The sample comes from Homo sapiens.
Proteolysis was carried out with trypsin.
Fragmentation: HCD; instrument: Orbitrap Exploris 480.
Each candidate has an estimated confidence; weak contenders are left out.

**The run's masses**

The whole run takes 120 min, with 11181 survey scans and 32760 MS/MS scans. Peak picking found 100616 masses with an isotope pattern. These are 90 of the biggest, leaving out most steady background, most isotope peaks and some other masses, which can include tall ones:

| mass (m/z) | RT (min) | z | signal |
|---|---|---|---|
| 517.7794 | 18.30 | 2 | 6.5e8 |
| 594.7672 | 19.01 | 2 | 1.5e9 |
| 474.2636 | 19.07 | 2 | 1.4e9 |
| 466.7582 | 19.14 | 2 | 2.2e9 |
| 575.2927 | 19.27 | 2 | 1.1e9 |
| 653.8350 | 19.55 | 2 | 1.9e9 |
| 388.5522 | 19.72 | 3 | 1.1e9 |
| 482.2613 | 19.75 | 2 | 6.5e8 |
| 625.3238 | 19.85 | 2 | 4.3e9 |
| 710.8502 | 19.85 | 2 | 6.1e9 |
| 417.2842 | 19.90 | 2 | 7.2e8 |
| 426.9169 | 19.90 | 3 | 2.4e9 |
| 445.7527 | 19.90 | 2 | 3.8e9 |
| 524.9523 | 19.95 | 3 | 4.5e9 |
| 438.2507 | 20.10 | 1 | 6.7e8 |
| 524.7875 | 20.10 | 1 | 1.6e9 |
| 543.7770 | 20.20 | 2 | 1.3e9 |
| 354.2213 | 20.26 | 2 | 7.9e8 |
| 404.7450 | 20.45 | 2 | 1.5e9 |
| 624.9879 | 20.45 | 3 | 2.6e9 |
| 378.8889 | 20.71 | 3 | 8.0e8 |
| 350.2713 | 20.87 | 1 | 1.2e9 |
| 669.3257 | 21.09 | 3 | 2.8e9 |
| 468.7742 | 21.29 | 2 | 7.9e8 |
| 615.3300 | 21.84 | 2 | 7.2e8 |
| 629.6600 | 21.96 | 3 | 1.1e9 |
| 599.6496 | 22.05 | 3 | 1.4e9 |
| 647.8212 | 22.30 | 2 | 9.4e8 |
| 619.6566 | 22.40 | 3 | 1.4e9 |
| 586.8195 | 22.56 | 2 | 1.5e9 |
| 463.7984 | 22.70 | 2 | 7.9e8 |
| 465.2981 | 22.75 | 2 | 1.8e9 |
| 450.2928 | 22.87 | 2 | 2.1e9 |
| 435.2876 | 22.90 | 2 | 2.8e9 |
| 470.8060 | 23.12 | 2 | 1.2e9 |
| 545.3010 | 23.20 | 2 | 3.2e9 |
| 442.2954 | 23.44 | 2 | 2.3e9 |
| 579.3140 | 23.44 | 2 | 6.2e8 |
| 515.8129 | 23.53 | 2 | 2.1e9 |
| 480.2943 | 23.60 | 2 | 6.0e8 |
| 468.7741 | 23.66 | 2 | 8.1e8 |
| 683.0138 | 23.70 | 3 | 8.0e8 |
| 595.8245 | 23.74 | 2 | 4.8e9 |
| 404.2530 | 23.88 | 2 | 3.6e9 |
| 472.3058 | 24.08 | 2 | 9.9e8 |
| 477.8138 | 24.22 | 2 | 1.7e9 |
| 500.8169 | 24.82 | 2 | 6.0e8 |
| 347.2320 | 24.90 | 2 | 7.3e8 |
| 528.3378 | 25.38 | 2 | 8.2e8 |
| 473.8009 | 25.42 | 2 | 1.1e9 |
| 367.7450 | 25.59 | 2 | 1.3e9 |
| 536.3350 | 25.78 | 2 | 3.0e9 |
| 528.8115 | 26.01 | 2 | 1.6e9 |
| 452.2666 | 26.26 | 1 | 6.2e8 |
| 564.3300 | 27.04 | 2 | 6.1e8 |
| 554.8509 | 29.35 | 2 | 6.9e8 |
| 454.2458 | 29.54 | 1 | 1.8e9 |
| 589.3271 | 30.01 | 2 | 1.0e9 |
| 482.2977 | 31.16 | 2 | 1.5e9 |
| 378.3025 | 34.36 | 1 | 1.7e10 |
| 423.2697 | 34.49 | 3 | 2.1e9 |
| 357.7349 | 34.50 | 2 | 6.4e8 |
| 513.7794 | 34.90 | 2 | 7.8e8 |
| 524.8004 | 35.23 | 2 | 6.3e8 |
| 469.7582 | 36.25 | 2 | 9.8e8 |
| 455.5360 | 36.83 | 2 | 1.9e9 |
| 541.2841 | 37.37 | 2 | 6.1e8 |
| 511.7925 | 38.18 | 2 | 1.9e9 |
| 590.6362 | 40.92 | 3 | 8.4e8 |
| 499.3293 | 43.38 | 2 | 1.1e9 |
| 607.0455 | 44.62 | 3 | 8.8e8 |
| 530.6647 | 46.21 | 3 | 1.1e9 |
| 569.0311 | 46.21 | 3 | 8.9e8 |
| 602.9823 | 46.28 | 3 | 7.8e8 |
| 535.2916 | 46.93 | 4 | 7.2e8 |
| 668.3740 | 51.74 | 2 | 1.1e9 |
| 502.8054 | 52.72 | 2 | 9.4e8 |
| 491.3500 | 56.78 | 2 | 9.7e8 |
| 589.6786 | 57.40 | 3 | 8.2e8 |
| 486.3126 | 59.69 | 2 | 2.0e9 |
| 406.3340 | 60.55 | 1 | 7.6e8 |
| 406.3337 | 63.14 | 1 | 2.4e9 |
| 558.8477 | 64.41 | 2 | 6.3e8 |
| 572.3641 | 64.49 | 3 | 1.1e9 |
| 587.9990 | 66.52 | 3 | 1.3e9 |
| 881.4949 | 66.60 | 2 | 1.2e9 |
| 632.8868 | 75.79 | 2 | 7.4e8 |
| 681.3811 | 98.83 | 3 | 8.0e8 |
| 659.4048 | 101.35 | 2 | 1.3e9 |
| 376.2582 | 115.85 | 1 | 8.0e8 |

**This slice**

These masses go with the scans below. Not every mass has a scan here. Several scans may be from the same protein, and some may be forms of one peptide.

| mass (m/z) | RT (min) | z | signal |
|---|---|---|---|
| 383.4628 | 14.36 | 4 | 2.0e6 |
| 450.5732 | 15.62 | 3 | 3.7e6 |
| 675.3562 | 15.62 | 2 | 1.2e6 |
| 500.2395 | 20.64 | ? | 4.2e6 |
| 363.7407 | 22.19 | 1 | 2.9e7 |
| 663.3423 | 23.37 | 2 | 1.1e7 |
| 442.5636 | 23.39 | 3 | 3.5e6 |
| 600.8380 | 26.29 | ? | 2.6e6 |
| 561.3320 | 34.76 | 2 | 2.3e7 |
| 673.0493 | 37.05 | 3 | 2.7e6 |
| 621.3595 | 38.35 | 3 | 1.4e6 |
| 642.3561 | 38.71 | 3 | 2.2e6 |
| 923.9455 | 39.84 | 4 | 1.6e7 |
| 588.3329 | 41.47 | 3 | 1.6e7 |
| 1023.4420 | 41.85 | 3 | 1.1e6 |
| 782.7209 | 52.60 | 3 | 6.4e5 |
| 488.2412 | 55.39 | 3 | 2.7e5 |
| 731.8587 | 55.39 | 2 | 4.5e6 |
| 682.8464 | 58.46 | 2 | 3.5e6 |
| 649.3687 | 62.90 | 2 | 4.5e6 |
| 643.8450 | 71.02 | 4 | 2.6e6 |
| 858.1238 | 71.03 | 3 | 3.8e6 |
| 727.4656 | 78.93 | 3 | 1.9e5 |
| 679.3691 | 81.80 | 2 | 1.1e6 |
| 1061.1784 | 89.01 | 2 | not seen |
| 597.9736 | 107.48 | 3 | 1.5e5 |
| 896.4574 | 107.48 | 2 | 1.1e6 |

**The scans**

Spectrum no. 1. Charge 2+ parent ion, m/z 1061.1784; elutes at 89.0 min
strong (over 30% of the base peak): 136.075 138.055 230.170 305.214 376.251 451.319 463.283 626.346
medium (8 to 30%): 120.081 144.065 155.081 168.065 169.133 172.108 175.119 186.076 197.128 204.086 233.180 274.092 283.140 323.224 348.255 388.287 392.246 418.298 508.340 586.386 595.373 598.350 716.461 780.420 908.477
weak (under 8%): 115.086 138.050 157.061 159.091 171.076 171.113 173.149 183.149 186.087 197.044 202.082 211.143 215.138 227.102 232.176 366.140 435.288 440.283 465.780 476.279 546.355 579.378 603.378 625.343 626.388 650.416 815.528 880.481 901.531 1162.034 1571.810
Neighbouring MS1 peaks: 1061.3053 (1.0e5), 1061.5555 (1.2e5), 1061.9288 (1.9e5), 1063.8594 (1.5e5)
Candidate sequences: no confident match

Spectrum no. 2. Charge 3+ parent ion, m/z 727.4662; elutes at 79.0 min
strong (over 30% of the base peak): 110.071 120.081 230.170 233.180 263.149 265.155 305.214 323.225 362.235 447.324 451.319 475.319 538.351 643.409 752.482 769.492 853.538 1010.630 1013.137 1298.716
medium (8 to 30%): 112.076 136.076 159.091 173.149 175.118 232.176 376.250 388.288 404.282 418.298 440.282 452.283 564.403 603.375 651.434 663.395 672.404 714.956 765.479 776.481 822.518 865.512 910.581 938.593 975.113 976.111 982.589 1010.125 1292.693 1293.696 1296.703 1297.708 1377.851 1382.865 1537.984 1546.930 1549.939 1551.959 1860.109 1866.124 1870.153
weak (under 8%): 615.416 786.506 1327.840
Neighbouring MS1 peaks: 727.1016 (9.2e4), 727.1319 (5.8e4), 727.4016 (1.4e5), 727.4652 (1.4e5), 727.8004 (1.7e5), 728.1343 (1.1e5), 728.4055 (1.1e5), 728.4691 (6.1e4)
Candidate sequences: {"[TMTpro]-GLPAPIE[Methyl]K[TMTpro]TISK[TMTpro]": "high, 85%"}
From: Immunoglobulin heavy constant gamma 2 (IGHG2, P01859)
What each peak is: 305.21 = whole tag | 362.24 = b1 | 447.32 = a2 | 451.32 = y1 | 475.32 = b2 | 538.35 = y2 | 615.42 = a4 | 643.41 = b4 | 651.43 = y3 | 714.96 = b8++ | 752.48 = y4 | 765.48 = b9++ | 769.49 = y8++ | 786.51 = PIE[Methyl]K[TMTpro] internal | 853.54 = b6 | 1327.84 = y6 | 1537.98 = y8

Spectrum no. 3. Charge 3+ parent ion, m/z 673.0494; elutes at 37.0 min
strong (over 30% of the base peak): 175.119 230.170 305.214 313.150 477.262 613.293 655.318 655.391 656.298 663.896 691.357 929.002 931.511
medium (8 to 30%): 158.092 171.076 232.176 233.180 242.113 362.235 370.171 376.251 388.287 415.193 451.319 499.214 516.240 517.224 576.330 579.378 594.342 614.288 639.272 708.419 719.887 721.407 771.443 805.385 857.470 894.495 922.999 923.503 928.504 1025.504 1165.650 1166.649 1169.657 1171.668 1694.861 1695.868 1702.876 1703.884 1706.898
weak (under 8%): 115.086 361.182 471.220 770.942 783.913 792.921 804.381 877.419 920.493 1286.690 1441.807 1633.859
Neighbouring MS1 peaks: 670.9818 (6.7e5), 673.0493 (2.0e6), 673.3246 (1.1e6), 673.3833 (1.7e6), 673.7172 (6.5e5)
Candidate sequences: {"[TMTpro]-GDVN[Deamidated]GEK[TMTpro]EQK[TMTpro]": "very high, 99%"}
From: Glutathione peroxidase 3 (GPX3, P22352) (or a close relative)
What each peak is: 305.21 = whole tag | 362.24 = b1 | 451.32 = y1 | 477.26 = b2 | 576.33 = b3 | 579.38 = y2 | 663.90 = y6++ | 691.36 = b4 | 708.42 = y3 | 719.89 = b8++ | 721.41 = y7++ | 770.94 = y8++ | 771.44 = y8++ iso1 | 783.91 = b9++ | 877.42 = b6 | 1441.81 = y7

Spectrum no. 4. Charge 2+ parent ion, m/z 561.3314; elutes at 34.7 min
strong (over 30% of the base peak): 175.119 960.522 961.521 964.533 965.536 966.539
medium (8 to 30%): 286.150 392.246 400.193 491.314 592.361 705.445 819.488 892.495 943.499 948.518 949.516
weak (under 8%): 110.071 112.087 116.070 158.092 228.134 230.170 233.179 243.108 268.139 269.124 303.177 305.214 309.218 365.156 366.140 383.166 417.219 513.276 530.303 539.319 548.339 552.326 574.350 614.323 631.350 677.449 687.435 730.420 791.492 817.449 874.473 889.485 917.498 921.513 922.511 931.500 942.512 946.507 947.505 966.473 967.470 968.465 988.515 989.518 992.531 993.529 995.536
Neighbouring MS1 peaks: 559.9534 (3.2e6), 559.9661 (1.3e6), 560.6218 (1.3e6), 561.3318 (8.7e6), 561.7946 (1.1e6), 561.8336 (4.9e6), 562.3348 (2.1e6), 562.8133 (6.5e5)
Candidate sequences: {"[TMTpro]-SVTLNQR": "very high, 99%"}
From: Putative macrophage stimulating 1-like protein (MST1L, Q2TV78) (or a close relative)
What each peak is: 112.09 = immonium R-NH3 | 158.09 = y1-NH3 | 175.12 = y1 | 286.15 = y2-NH3 | 303.18 = y2 | 305.21 = whole tag | 392.25 = b1 | 400.19 = y3-NH3 | 417.22 = y3 | 491.31 = b2 | 513.28 = y4-NH3 | 530.30 = y4 | 552.33 = precursor-H2O++ | 574.35 = b3-H2O | 592.36 = b3 | 614.32 = y5-NH3 | 631.35 = y5 | 677.45 = a4 | 687.44 = b4-H2O | 705.45 = b4 | 730.42 = y6 | 791.49 = a5 | 819.49 = b5

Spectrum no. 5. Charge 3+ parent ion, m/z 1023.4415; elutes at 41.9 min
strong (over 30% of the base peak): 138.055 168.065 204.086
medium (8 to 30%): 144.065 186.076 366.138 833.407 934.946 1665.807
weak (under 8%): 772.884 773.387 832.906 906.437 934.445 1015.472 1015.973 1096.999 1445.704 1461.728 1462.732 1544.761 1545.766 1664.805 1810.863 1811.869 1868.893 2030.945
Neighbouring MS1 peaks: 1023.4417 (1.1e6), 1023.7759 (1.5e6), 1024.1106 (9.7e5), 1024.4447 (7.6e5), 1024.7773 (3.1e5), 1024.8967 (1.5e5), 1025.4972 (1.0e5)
Candidate sequences: no confident match

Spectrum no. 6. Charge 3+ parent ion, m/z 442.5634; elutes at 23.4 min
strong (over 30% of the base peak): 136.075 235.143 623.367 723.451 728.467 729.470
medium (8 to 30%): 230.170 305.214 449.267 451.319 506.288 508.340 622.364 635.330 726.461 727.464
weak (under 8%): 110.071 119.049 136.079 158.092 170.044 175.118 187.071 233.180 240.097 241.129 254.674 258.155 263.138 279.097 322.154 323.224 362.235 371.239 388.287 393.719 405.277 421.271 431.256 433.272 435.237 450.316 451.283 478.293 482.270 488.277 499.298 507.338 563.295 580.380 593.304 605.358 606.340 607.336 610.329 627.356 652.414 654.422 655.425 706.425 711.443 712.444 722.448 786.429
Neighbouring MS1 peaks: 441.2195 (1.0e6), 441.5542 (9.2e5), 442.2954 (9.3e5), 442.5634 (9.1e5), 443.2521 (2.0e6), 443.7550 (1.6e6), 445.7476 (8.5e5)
Candidate sequences: {"[TMTpro]-GSGEQQIM[Oxidation]R": "high, 90%"}
From: Sushi domain-containing protein 5 (SUSD5, O60279)
What each peak is: 158.09 = y1-NH3 | 175.12 = y1 | 258.16 = y2-CH4SO | 305.21 = whole tag | 322.15 = y2 | 362.24 = b1 | 371.24 = y3-CH4SO | 421.27 = a2 | 431.26 = b2-H2O | 435.24 = y3 | 449.27 = b2 | 478.29 = a3 | 488.28 = b3-H2O | 499.30 = y4-CH4SO | 506.29 = b3 | 563.30 = y4 | 607.34 = a4 | 627.36 = y5-CH4SO | 635.33 = b4

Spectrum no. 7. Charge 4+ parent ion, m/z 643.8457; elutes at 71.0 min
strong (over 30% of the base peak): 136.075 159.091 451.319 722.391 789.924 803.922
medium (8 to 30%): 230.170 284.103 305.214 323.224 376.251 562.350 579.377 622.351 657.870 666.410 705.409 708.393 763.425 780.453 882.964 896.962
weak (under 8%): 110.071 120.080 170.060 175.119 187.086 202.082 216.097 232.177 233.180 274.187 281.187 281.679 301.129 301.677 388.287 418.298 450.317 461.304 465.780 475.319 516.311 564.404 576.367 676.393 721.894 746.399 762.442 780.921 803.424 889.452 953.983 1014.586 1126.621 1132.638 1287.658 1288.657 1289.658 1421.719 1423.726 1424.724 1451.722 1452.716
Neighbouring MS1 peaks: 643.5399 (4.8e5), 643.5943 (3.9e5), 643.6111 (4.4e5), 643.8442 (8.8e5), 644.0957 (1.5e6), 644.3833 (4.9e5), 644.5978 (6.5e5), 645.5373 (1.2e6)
Candidate sequences: {"[TMTpro]-AVTELGRPDAEYWNSQK[TMTpro]": "very high, 99%"}
From: HLA class II histocompatibility antigen, DR beta 4 chain (HLA-DRB4, P13762) (or a close relative)
What each peak is: 136.08 = immonium Y | 159.09 = immonium W | 202.08 = NS internal | 216.10 = SQ internal | 281.68 = y2-NH3++ | 301.13 = WN internal | 305.21 = whole tag | 376.25 = b1 | 451.32 = y1 | 475.32 = b2 | 516.31 = b7++ | 562.35 = y2-NH3 | 576.37 = b3 | 579.38 = y2 | 622.35 = b9++ | 657.87 = b10++ | 666.41 = y3 | 705.41 = b4 | 722.39 = b11++ | 762.44 = y4-H2O | 763.43 = y4-NH3 | 780.45 = y4 | 803.92 = b12++ | 896.96 = b13++ | 953.98 = b14++ | 1014.59 = b7-NH3

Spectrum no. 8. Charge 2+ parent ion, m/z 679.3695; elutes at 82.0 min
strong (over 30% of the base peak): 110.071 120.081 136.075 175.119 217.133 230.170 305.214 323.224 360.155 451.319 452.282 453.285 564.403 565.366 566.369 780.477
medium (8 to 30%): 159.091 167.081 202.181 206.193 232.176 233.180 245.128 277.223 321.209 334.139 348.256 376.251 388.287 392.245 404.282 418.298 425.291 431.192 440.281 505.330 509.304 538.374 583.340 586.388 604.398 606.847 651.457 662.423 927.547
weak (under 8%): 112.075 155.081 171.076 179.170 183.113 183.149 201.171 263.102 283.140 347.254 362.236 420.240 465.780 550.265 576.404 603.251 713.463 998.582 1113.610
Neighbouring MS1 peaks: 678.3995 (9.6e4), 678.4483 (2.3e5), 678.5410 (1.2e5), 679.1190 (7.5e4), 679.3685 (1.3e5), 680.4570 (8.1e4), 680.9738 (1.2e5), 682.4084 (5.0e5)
Candidate sequences: no confident match

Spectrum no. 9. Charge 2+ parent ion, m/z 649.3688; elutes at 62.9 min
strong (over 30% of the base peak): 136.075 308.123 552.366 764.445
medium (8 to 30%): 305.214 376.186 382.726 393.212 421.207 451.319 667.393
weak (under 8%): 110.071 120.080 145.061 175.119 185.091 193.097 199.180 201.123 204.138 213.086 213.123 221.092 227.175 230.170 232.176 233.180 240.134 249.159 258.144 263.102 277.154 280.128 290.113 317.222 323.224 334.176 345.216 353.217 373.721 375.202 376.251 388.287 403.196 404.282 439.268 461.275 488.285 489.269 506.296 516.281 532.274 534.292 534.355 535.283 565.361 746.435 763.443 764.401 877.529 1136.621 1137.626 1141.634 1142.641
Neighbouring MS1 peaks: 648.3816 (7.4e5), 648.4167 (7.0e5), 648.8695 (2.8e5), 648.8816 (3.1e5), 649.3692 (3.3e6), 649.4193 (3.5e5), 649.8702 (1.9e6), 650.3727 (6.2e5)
Candidate sequences: {"SGYLLPDTK[TMTpro]": "very high, 99%"}
From: Endoplasmin (HSP90B1, P14625)
What each peak is: 136.08 = immonium Y | 145.06 = b2 | 185.09 = PD-CO internal | 193.10 = GY-CO internal | 199.18 = LL-CO internal | 213.09 = PD internal | 221.09 = GY internal | 227.18 = LL internal | 249.16 = YL-CO internal | 277.15 = YL internal | 280.13 = a3 | 290.11 = b3-H2O | 305.21 = whole tag | 308.12 = b3 | 334.18 = GYL internal | 373.72 = y4-H2O++ | 382.73 = y4++ | 393.21 = a4 | 403.20 = b4-H2O | 421.21 = b4 | 439.27 = y5++ | 451.32 = y1 | 506.30 = a5 | 516.28 = b5-H2O | 534.29 = b5 | 534.36 = y2-H2O | 552.37 = y2 | 667.39 = y3 | 746.44 = y4-H2O | 764.45 = y4 | 877.53 = y5

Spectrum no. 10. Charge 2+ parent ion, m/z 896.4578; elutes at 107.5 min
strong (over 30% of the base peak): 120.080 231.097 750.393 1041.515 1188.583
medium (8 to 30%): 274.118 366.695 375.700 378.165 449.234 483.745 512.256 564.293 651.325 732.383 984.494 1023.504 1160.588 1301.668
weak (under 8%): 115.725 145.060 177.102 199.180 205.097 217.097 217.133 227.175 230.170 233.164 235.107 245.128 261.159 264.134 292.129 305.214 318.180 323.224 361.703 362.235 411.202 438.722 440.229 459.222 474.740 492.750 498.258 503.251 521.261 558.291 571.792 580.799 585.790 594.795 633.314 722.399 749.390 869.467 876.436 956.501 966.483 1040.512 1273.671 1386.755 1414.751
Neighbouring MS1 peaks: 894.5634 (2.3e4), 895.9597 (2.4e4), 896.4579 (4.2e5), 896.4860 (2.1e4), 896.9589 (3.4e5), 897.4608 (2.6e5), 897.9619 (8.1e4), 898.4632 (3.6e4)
Candidate sequences: {"[TMTpro]-GSDSVFSGFLLFPD": "very high, 99%"}
From: Complement C1q subcomponent subunit C (C1QC, P02747)
What each peak is: 120.08 = immonium F | 145.06 = SG internal | 177.10 = GF-CO internal | 199.18 = LL-CO internal | 205.10 = GF internal | 217.10 = FS-H2O internal | 217.13 = FP-CO internal | 227.18 = LL internal | 231.10 = y2 | 233.16 = FL-CO internal | 235.11 = FS internal | 245.13 = FP internal | 261.16 = FL internal | 274.12 = FSG-H2O internal | 292.13 = FSG internal | 305.21 = whole tag | 318.18 = GFL internal | 362.24 = b1 | 378.17 = y3 | 564.29 = b3 | 633.31 = b4-H2O | 651.33 = b4 | 722.40 = a5 | 732.38 = b5-H2O | 750.39 = b5 | 956.50 = a7 | 966.48 = b7-H2O | 984.49 = b7 | 1023.50 = b8-H2O | 1041.52 = b8 | 1160.59 = a9 | 1188.58 = b9 | 1273.67 = a10 | 1301.67 = b10 | 1386.76 = a11 | 1414.75 = b11

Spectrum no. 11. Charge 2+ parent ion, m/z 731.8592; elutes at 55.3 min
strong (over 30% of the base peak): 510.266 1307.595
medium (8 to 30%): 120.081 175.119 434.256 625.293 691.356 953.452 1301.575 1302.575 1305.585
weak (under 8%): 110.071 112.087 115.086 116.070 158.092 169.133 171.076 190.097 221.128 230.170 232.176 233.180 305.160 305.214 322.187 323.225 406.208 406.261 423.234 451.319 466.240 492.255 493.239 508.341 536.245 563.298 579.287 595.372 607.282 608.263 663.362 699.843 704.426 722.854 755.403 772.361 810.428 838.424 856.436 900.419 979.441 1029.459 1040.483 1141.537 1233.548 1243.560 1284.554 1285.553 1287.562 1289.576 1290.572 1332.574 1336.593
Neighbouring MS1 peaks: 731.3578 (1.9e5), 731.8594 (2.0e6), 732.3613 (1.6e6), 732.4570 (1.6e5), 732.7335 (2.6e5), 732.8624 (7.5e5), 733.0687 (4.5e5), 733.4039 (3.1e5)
Candidate sequences: {"[TMTpro]-EEQFN[Deamidated]STFR": "very high, 99%"}
From: Immunoglobulin heavy constant gamma 2 (IGHG2, P01859)
What each peak is: 112.09 = immonium R-NH3 | 120.08 = immonium F | 158.09 = y1-NH3 | 175.12 = y1 | 305.16 = y2-NH3 | 305.21 = whole tag | 322.19 = y2 | 406.21 = y3-NH3 | 406.26 = a1 | 423.23 = y3 | 434.26 = b1 | 492.26 = y4-H2O | 493.24 = y4-NH3 | 510.27 = y4 | 563.30 = b2 | 607.28 = y5-H2O | 608.26 = y5-NH3 | 625.29 = y5 | 663.36 = a3 | 691.36 = b3 | 722.85 = precursor-H2O++ | 772.36 = y6 | 810.43 = a4 | 838.42 = b4 | 900.42 = y7 | 953.45 = b5 | 1029.46 = y8 | 1040.48 = b6 | 1141.54 = b7

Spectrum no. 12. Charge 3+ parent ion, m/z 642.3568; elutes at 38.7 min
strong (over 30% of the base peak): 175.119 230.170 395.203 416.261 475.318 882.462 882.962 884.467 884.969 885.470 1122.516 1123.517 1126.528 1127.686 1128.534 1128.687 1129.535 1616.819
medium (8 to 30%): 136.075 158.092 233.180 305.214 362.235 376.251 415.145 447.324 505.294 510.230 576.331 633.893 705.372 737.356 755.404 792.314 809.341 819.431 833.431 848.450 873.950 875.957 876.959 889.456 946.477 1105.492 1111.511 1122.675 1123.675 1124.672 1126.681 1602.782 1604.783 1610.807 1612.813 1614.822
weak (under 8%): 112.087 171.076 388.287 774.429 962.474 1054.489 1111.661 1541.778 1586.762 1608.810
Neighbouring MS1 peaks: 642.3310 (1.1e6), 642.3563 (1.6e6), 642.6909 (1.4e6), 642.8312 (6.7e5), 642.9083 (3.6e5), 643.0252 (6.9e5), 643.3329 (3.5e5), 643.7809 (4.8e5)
Candidate sequences: {"[TMTpro]-AEAEQEK[TMTpro]DQLR": "high, 90%"}
From: Optineurin (OPTN, Q96CV9)
What each peak is: 112.09 = immonium R-NH3 | 158.09 = y1-NH3 | 175.12 = y1 | 305.21 = whole tag | 376.25 = b1 | 416.26 = y3 | 505.29 = b2 | 576.33 = b3 | 705.37 = b4 | 755.40 = b8++ | 819.43 = b9++ | 833.43 = b5 | 962.47 = b6

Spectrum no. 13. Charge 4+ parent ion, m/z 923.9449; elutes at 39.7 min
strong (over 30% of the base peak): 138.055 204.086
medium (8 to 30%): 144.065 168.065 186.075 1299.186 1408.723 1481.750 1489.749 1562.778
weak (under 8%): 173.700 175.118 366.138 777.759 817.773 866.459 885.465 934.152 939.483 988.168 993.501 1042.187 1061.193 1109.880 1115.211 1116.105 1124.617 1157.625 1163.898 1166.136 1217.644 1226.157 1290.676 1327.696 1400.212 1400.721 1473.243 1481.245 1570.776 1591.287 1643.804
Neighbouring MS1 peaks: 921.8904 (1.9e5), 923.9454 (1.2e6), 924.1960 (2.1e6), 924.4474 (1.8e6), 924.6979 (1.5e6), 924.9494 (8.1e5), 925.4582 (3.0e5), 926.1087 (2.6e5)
Candidate sequences: unassigned

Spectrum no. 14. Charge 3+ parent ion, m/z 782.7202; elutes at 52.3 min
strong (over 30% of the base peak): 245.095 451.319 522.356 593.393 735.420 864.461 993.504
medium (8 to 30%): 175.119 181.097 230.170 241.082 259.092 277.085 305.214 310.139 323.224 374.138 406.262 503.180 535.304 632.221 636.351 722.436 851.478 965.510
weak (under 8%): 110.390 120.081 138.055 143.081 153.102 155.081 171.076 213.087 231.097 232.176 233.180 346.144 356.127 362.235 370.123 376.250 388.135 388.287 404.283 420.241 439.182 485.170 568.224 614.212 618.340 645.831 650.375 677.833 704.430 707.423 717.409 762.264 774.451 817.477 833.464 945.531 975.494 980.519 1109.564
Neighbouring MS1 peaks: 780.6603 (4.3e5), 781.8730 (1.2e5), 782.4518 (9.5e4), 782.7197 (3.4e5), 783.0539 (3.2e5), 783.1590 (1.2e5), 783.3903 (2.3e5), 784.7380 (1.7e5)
Candidate sequences: {"[TMTpro]-TETVEEPM[Oxidation]EEEEAAK[TMTpro]": "very high, 99%"}
From: Endoplasmin (HSP90B1, P14625)
What each peak is: 143.08 = AA internal | 213.09 = ET-H2O internal | 231.10 = ET internal | 241.08 = EE-H2O internal | 245.10 = PM[Oxidation] internal | 259.09 = EE internal | 277.09 = M[Oxidation]E internal | 305.21 = whole tag | 356.13 = EPM[Oxidation]-H2O internal | 370.12 = EEE-H2O internal | 374.14 = EPM[Oxidation] internal | 388.14 = EEE internal | 406.26 = b1 | 451.32 = y1 | 503.18 = EEPM[Oxidation] internal | 522.36 = y2 | 535.30 = b2 | 593.39 = y3 | 618.34 = b3-H2O | 632.22 = PM[Oxidation]EEE internal | 636.35 = b3 | 704.43 = y4-H2O | 707.42 = a4 | 717.41 = b4-H2O | 722.44 = y4 | 735.42 = b4 | 833.46 = y5-H2O | 851.48 = y5 | 864.46 = b5 | 965.51 = a6 | 975.49 = b6-H2O | 980.52 = y6 | 993.50 = b6 | 1109.56 = y7

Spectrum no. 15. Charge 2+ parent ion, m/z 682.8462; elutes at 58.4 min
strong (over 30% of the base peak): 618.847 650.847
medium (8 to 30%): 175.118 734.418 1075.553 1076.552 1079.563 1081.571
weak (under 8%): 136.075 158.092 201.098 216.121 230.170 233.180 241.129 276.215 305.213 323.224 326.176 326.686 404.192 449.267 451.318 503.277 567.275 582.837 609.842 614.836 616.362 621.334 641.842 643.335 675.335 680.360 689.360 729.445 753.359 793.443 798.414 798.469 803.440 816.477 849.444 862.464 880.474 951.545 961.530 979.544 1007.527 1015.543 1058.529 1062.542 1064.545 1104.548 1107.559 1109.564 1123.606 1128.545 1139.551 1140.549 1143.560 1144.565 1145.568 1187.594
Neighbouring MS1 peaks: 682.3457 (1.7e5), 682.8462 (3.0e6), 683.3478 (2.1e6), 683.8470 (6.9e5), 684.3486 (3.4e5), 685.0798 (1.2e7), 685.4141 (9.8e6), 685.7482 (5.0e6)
Candidate sequences: {"[TMTpro]-M[Oxidation]DILSYM[Oxidation]R": "high, 90%"}
From: Glutathione peroxidase 3 (GPX3, P22352)
What each peak is: 136.08 = immonium Y | 158.09 = y1-NH3 | 175.12 = y1 | 305.21 = whole tag | 503.28 = b2-CH4SO | 567.28 = b2 | 616.36 = b3-CH4SO | 621.33 = y5-CH4SO | 650.85 = precursor-CH4SO++ | 680.36 = b3 | 729.45 = b4-CH4SO | 734.42 = y6-CH4SO | 793.44 = b4 | 798.41 = y6 | 816.48 = b5-CH4SO | 849.44 = y7-CH4SO | 862.46 = b5-H2O | 880.47 = b5 | 979.54 = b6-CH4SO

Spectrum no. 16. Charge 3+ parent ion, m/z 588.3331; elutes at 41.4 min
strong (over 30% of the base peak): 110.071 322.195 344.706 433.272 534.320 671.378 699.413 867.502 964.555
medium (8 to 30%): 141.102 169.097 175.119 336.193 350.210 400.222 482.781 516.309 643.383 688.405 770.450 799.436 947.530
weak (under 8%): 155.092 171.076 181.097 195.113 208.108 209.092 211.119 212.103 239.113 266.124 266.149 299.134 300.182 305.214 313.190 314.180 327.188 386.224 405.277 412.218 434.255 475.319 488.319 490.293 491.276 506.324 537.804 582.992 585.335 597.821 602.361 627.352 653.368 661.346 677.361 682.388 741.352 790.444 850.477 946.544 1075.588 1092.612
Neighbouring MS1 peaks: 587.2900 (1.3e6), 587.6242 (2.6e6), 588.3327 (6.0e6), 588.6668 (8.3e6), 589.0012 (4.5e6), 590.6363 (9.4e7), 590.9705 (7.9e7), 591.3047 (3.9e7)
Candidate sequences: {"[TMTpro]-QTHQPPAPNSLIR": "very high, 99%"}
From: Complement C1q subcomponent subunit C (C1QC, P02747)
What each peak is: 110.07 = immonium H | 141.10 = PA-CO internal | 169.10 = PA internal | 175.12 = y1 | 195.11 = PP internal | 211.12 = TH-CO internal | 212.10 = PN internal | 239.11 = TH internal | 266.12 = HQ internal | 266.15 = PPA internal | 299.13 = PNS internal | 305.21 = whole tag | 327.19 = b3-H2O++ | 336.19 = b3++ | 350.21 = y6++ | 400.22 = b4++ | 405.28 = a1 | 412.22 = PNSL internal | 433.27 = b1 | 434.26 = y8++ | 482.78 = y9++ | 488.32 = y4 | 506.32 = a2 | 516.31 = b2-H2O | 534.32 = b2 | 537.80 = y10-H2O++ | 585.34 = y5-NH3 | 602.36 = y5 | 643.38 = a3 | 653.37 = b3-H2O | 671.38 = b3 | 682.39 = y6-NH3 | 699.41 = y6 | 770.45 = y7 | 799.44 = b4 | 850.48 = y8-NH3 | 867.50 = y8 | 946.54 = y9-H2O | 947.53 = y9-NH3 | 964.56 = y9 | 1075.59 = y10-NH3 | 1092.61 = y10

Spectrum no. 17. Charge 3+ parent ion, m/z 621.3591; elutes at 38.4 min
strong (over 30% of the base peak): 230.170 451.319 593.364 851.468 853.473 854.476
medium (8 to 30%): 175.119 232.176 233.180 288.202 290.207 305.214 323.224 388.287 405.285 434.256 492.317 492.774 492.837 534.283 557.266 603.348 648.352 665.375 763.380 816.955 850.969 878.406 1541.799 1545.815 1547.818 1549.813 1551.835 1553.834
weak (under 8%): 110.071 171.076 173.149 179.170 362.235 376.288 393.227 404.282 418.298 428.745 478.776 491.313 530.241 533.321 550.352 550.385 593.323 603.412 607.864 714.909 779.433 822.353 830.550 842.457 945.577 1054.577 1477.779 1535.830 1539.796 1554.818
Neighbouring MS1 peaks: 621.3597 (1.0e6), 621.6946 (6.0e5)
Candidate sequences: {"[TMTpro]-EVDDDTK[TMTpro]K[TMTpro]": "very high, 99%"}
From: Sushi domain-containing protein 5 (SUSD5, O60279)
What each peak is: 305.21 = whole tag | 434.26 = b1 | 451.32 = y1 | 492.84 = y3++ | 533.32 = b2 | 550.35 = y4++ | 607.86 = y5++ | 648.35 = b3 | 665.38 = y6++ | 714.91 = y7++ | 763.38 = b4 | 878.41 = b5

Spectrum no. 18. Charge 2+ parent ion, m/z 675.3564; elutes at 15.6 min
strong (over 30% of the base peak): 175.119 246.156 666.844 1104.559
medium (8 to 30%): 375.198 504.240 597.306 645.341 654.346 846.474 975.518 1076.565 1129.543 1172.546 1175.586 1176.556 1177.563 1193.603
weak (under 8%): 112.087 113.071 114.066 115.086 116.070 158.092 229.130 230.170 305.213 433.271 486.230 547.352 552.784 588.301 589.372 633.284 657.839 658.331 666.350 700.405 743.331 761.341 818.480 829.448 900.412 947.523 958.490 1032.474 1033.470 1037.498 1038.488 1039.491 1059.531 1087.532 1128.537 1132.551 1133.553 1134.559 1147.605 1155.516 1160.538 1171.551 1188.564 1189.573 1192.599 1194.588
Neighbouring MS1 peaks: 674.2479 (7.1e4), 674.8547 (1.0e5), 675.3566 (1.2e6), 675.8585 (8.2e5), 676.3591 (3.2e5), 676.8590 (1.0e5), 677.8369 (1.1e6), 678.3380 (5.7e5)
Candidate sequences: {"[TMTpro]-QRQEEEAR": "very high, 99%"}
From: Putative PIP5K1A and PSMD4-like protein (PIPSL, A2A3N6) (or a close relative)
What each peak is: 112.09 = immonium R-NH3 | 158.09 = y1-NH3 | 175.12 = y1 | 229.13 = y2-NH3 | 246.16 = y2 | 305.21 = whole tag | 375.20 = y3 | 433.27 = b1 | 486.23 = y4-H2O | 504.24 = y4 | 552.78 = b6++ | 588.30 = b7++ | 589.37 = b2 | 633.28 = y5 | 666.35 = precursor-H2O++ | 666.84 = precursor-NH3++ | 700.41 = b3-NH3 | 743.33 = y6-H2O | 761.34 = y6 | 818.48 = a4 | 829.45 = b4-NH3 | 846.47 = b4 | 900.41 = y7-NH3 | 947.52 = a5 | 958.49 = b5-NH3 | 975.52 = b5 | 1076.57 = a6 | 1087.53 = b6-NH3 | 1104.56 = b6 | 1147.61 = a7 | 1175.59 = b7

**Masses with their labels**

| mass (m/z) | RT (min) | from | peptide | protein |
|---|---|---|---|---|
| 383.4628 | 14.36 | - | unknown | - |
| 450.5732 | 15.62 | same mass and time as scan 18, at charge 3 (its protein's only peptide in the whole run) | [TMTpro]-QRQEEEAR | PIPSL (or a close relative) (rests on one peptide) |
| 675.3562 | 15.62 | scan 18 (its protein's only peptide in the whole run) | [TMTpro]-QRQEEEAR | PIPSL (or a close relative) (rests on one peptide) |
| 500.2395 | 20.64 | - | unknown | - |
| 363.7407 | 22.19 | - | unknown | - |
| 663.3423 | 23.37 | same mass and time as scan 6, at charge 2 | [TMTpro]-GSGEQQIM[Oxidation]R | SUSD5 |
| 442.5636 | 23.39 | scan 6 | [TMTpro]-GSGEQQIM[Oxidation]R | SUSD5 |
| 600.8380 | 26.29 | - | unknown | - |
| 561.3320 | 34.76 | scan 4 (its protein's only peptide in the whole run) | [TMTpro]-SVTLNQR | MST1L (or a close relative) (rests on one peptide) |
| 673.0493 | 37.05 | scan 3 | [TMTpro]-GDVN[Deamidated]GEK[TMTpro]EQK[TMTpro] | GPX3 (or a close relative) |
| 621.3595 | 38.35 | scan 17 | [TMTpro]-EVDDDTK[TMTpro]K[TMTpro] | SUSD5 |
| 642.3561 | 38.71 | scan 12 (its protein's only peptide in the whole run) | [TMTpro]-AEAEQEK[TMTpro]DQLR | OPTN (rests on one peptide) |
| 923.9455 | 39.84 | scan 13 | unknown | - |
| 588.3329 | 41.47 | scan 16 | [TMTpro]-QTHQPPAPNSLIR | C1QC |
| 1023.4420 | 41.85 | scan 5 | unknown | - |
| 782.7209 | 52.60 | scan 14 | [TMTpro]-TETVEEPM[Oxidation]EEEEAAK[TMTpro] | HSP90B1 |
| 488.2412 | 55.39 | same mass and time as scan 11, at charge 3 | [TMTpro]-EEQFN[Deamidated]STFR | IGHG2 |
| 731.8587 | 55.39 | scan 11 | [TMTpro]-EEQFN[Deamidated]STFR | IGHG2 |
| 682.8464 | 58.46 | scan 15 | [TMTpro]-M[Oxidation]DILSYM[Oxidation]R | GPX3 |
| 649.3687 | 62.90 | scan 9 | SGYLLPDTK[TMTpro] | HSP90B1 |
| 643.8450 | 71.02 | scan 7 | [TMTpro]-AVTELGRPDAEYWNSQK[TMTpro] | HLA-DRB4 (or a close relative) |
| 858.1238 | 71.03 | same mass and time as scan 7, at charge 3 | [TMTpro]-AVTELGRPDAEYWNSQK[TMTpro] | HLA-DRB4 (or a close relative) |
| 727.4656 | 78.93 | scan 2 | [TMTpro]-GLPAPIE[Methyl]K[TMTpro]TISK[TMTpro] | IGHG2 |
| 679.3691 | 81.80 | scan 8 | unknown | - |
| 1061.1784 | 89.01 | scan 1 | unknown | - |
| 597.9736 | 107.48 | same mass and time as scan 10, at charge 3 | [TMTpro]-GSDSVFSGFLLFPD | C1QC |
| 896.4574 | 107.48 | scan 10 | [TMTpro]-GSDSVFSGFLLFPD | C1QC |

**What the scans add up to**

- Scans 2 and 11: 2 peptides of Immunoglobulin heavy constant gamma 2 (IGHG2, P01859). These scans cover residues 172-180 and 206-217 of its 395 residues.
- Scans 3 and 15: 2 peptides of Glutathione peroxidase 3 (GPX3, P22352). These scans cover residues 138-147 and 209-216 of its 226 residues. 1 of the peptides could also come from a close relative.
- Scans 6 and 17: 2 peptides of Sushi domain-containing protein 5 (SUSD5, O60279). These scans cover residues 104-112 and 309-316 of its 629 residues.
- Scans 9 and 14: 2 peptides of Endoplasmin (HSP90B1, P14625). These scans cover residues 286-300 and 725-733 of its 803 residues.
- Scans 10 and 16: 2 peptides of Complement C1q subcomponent subunit C (C1QC, P02747). These scans cover residues 127-139 and 232-245 of its 245 residues.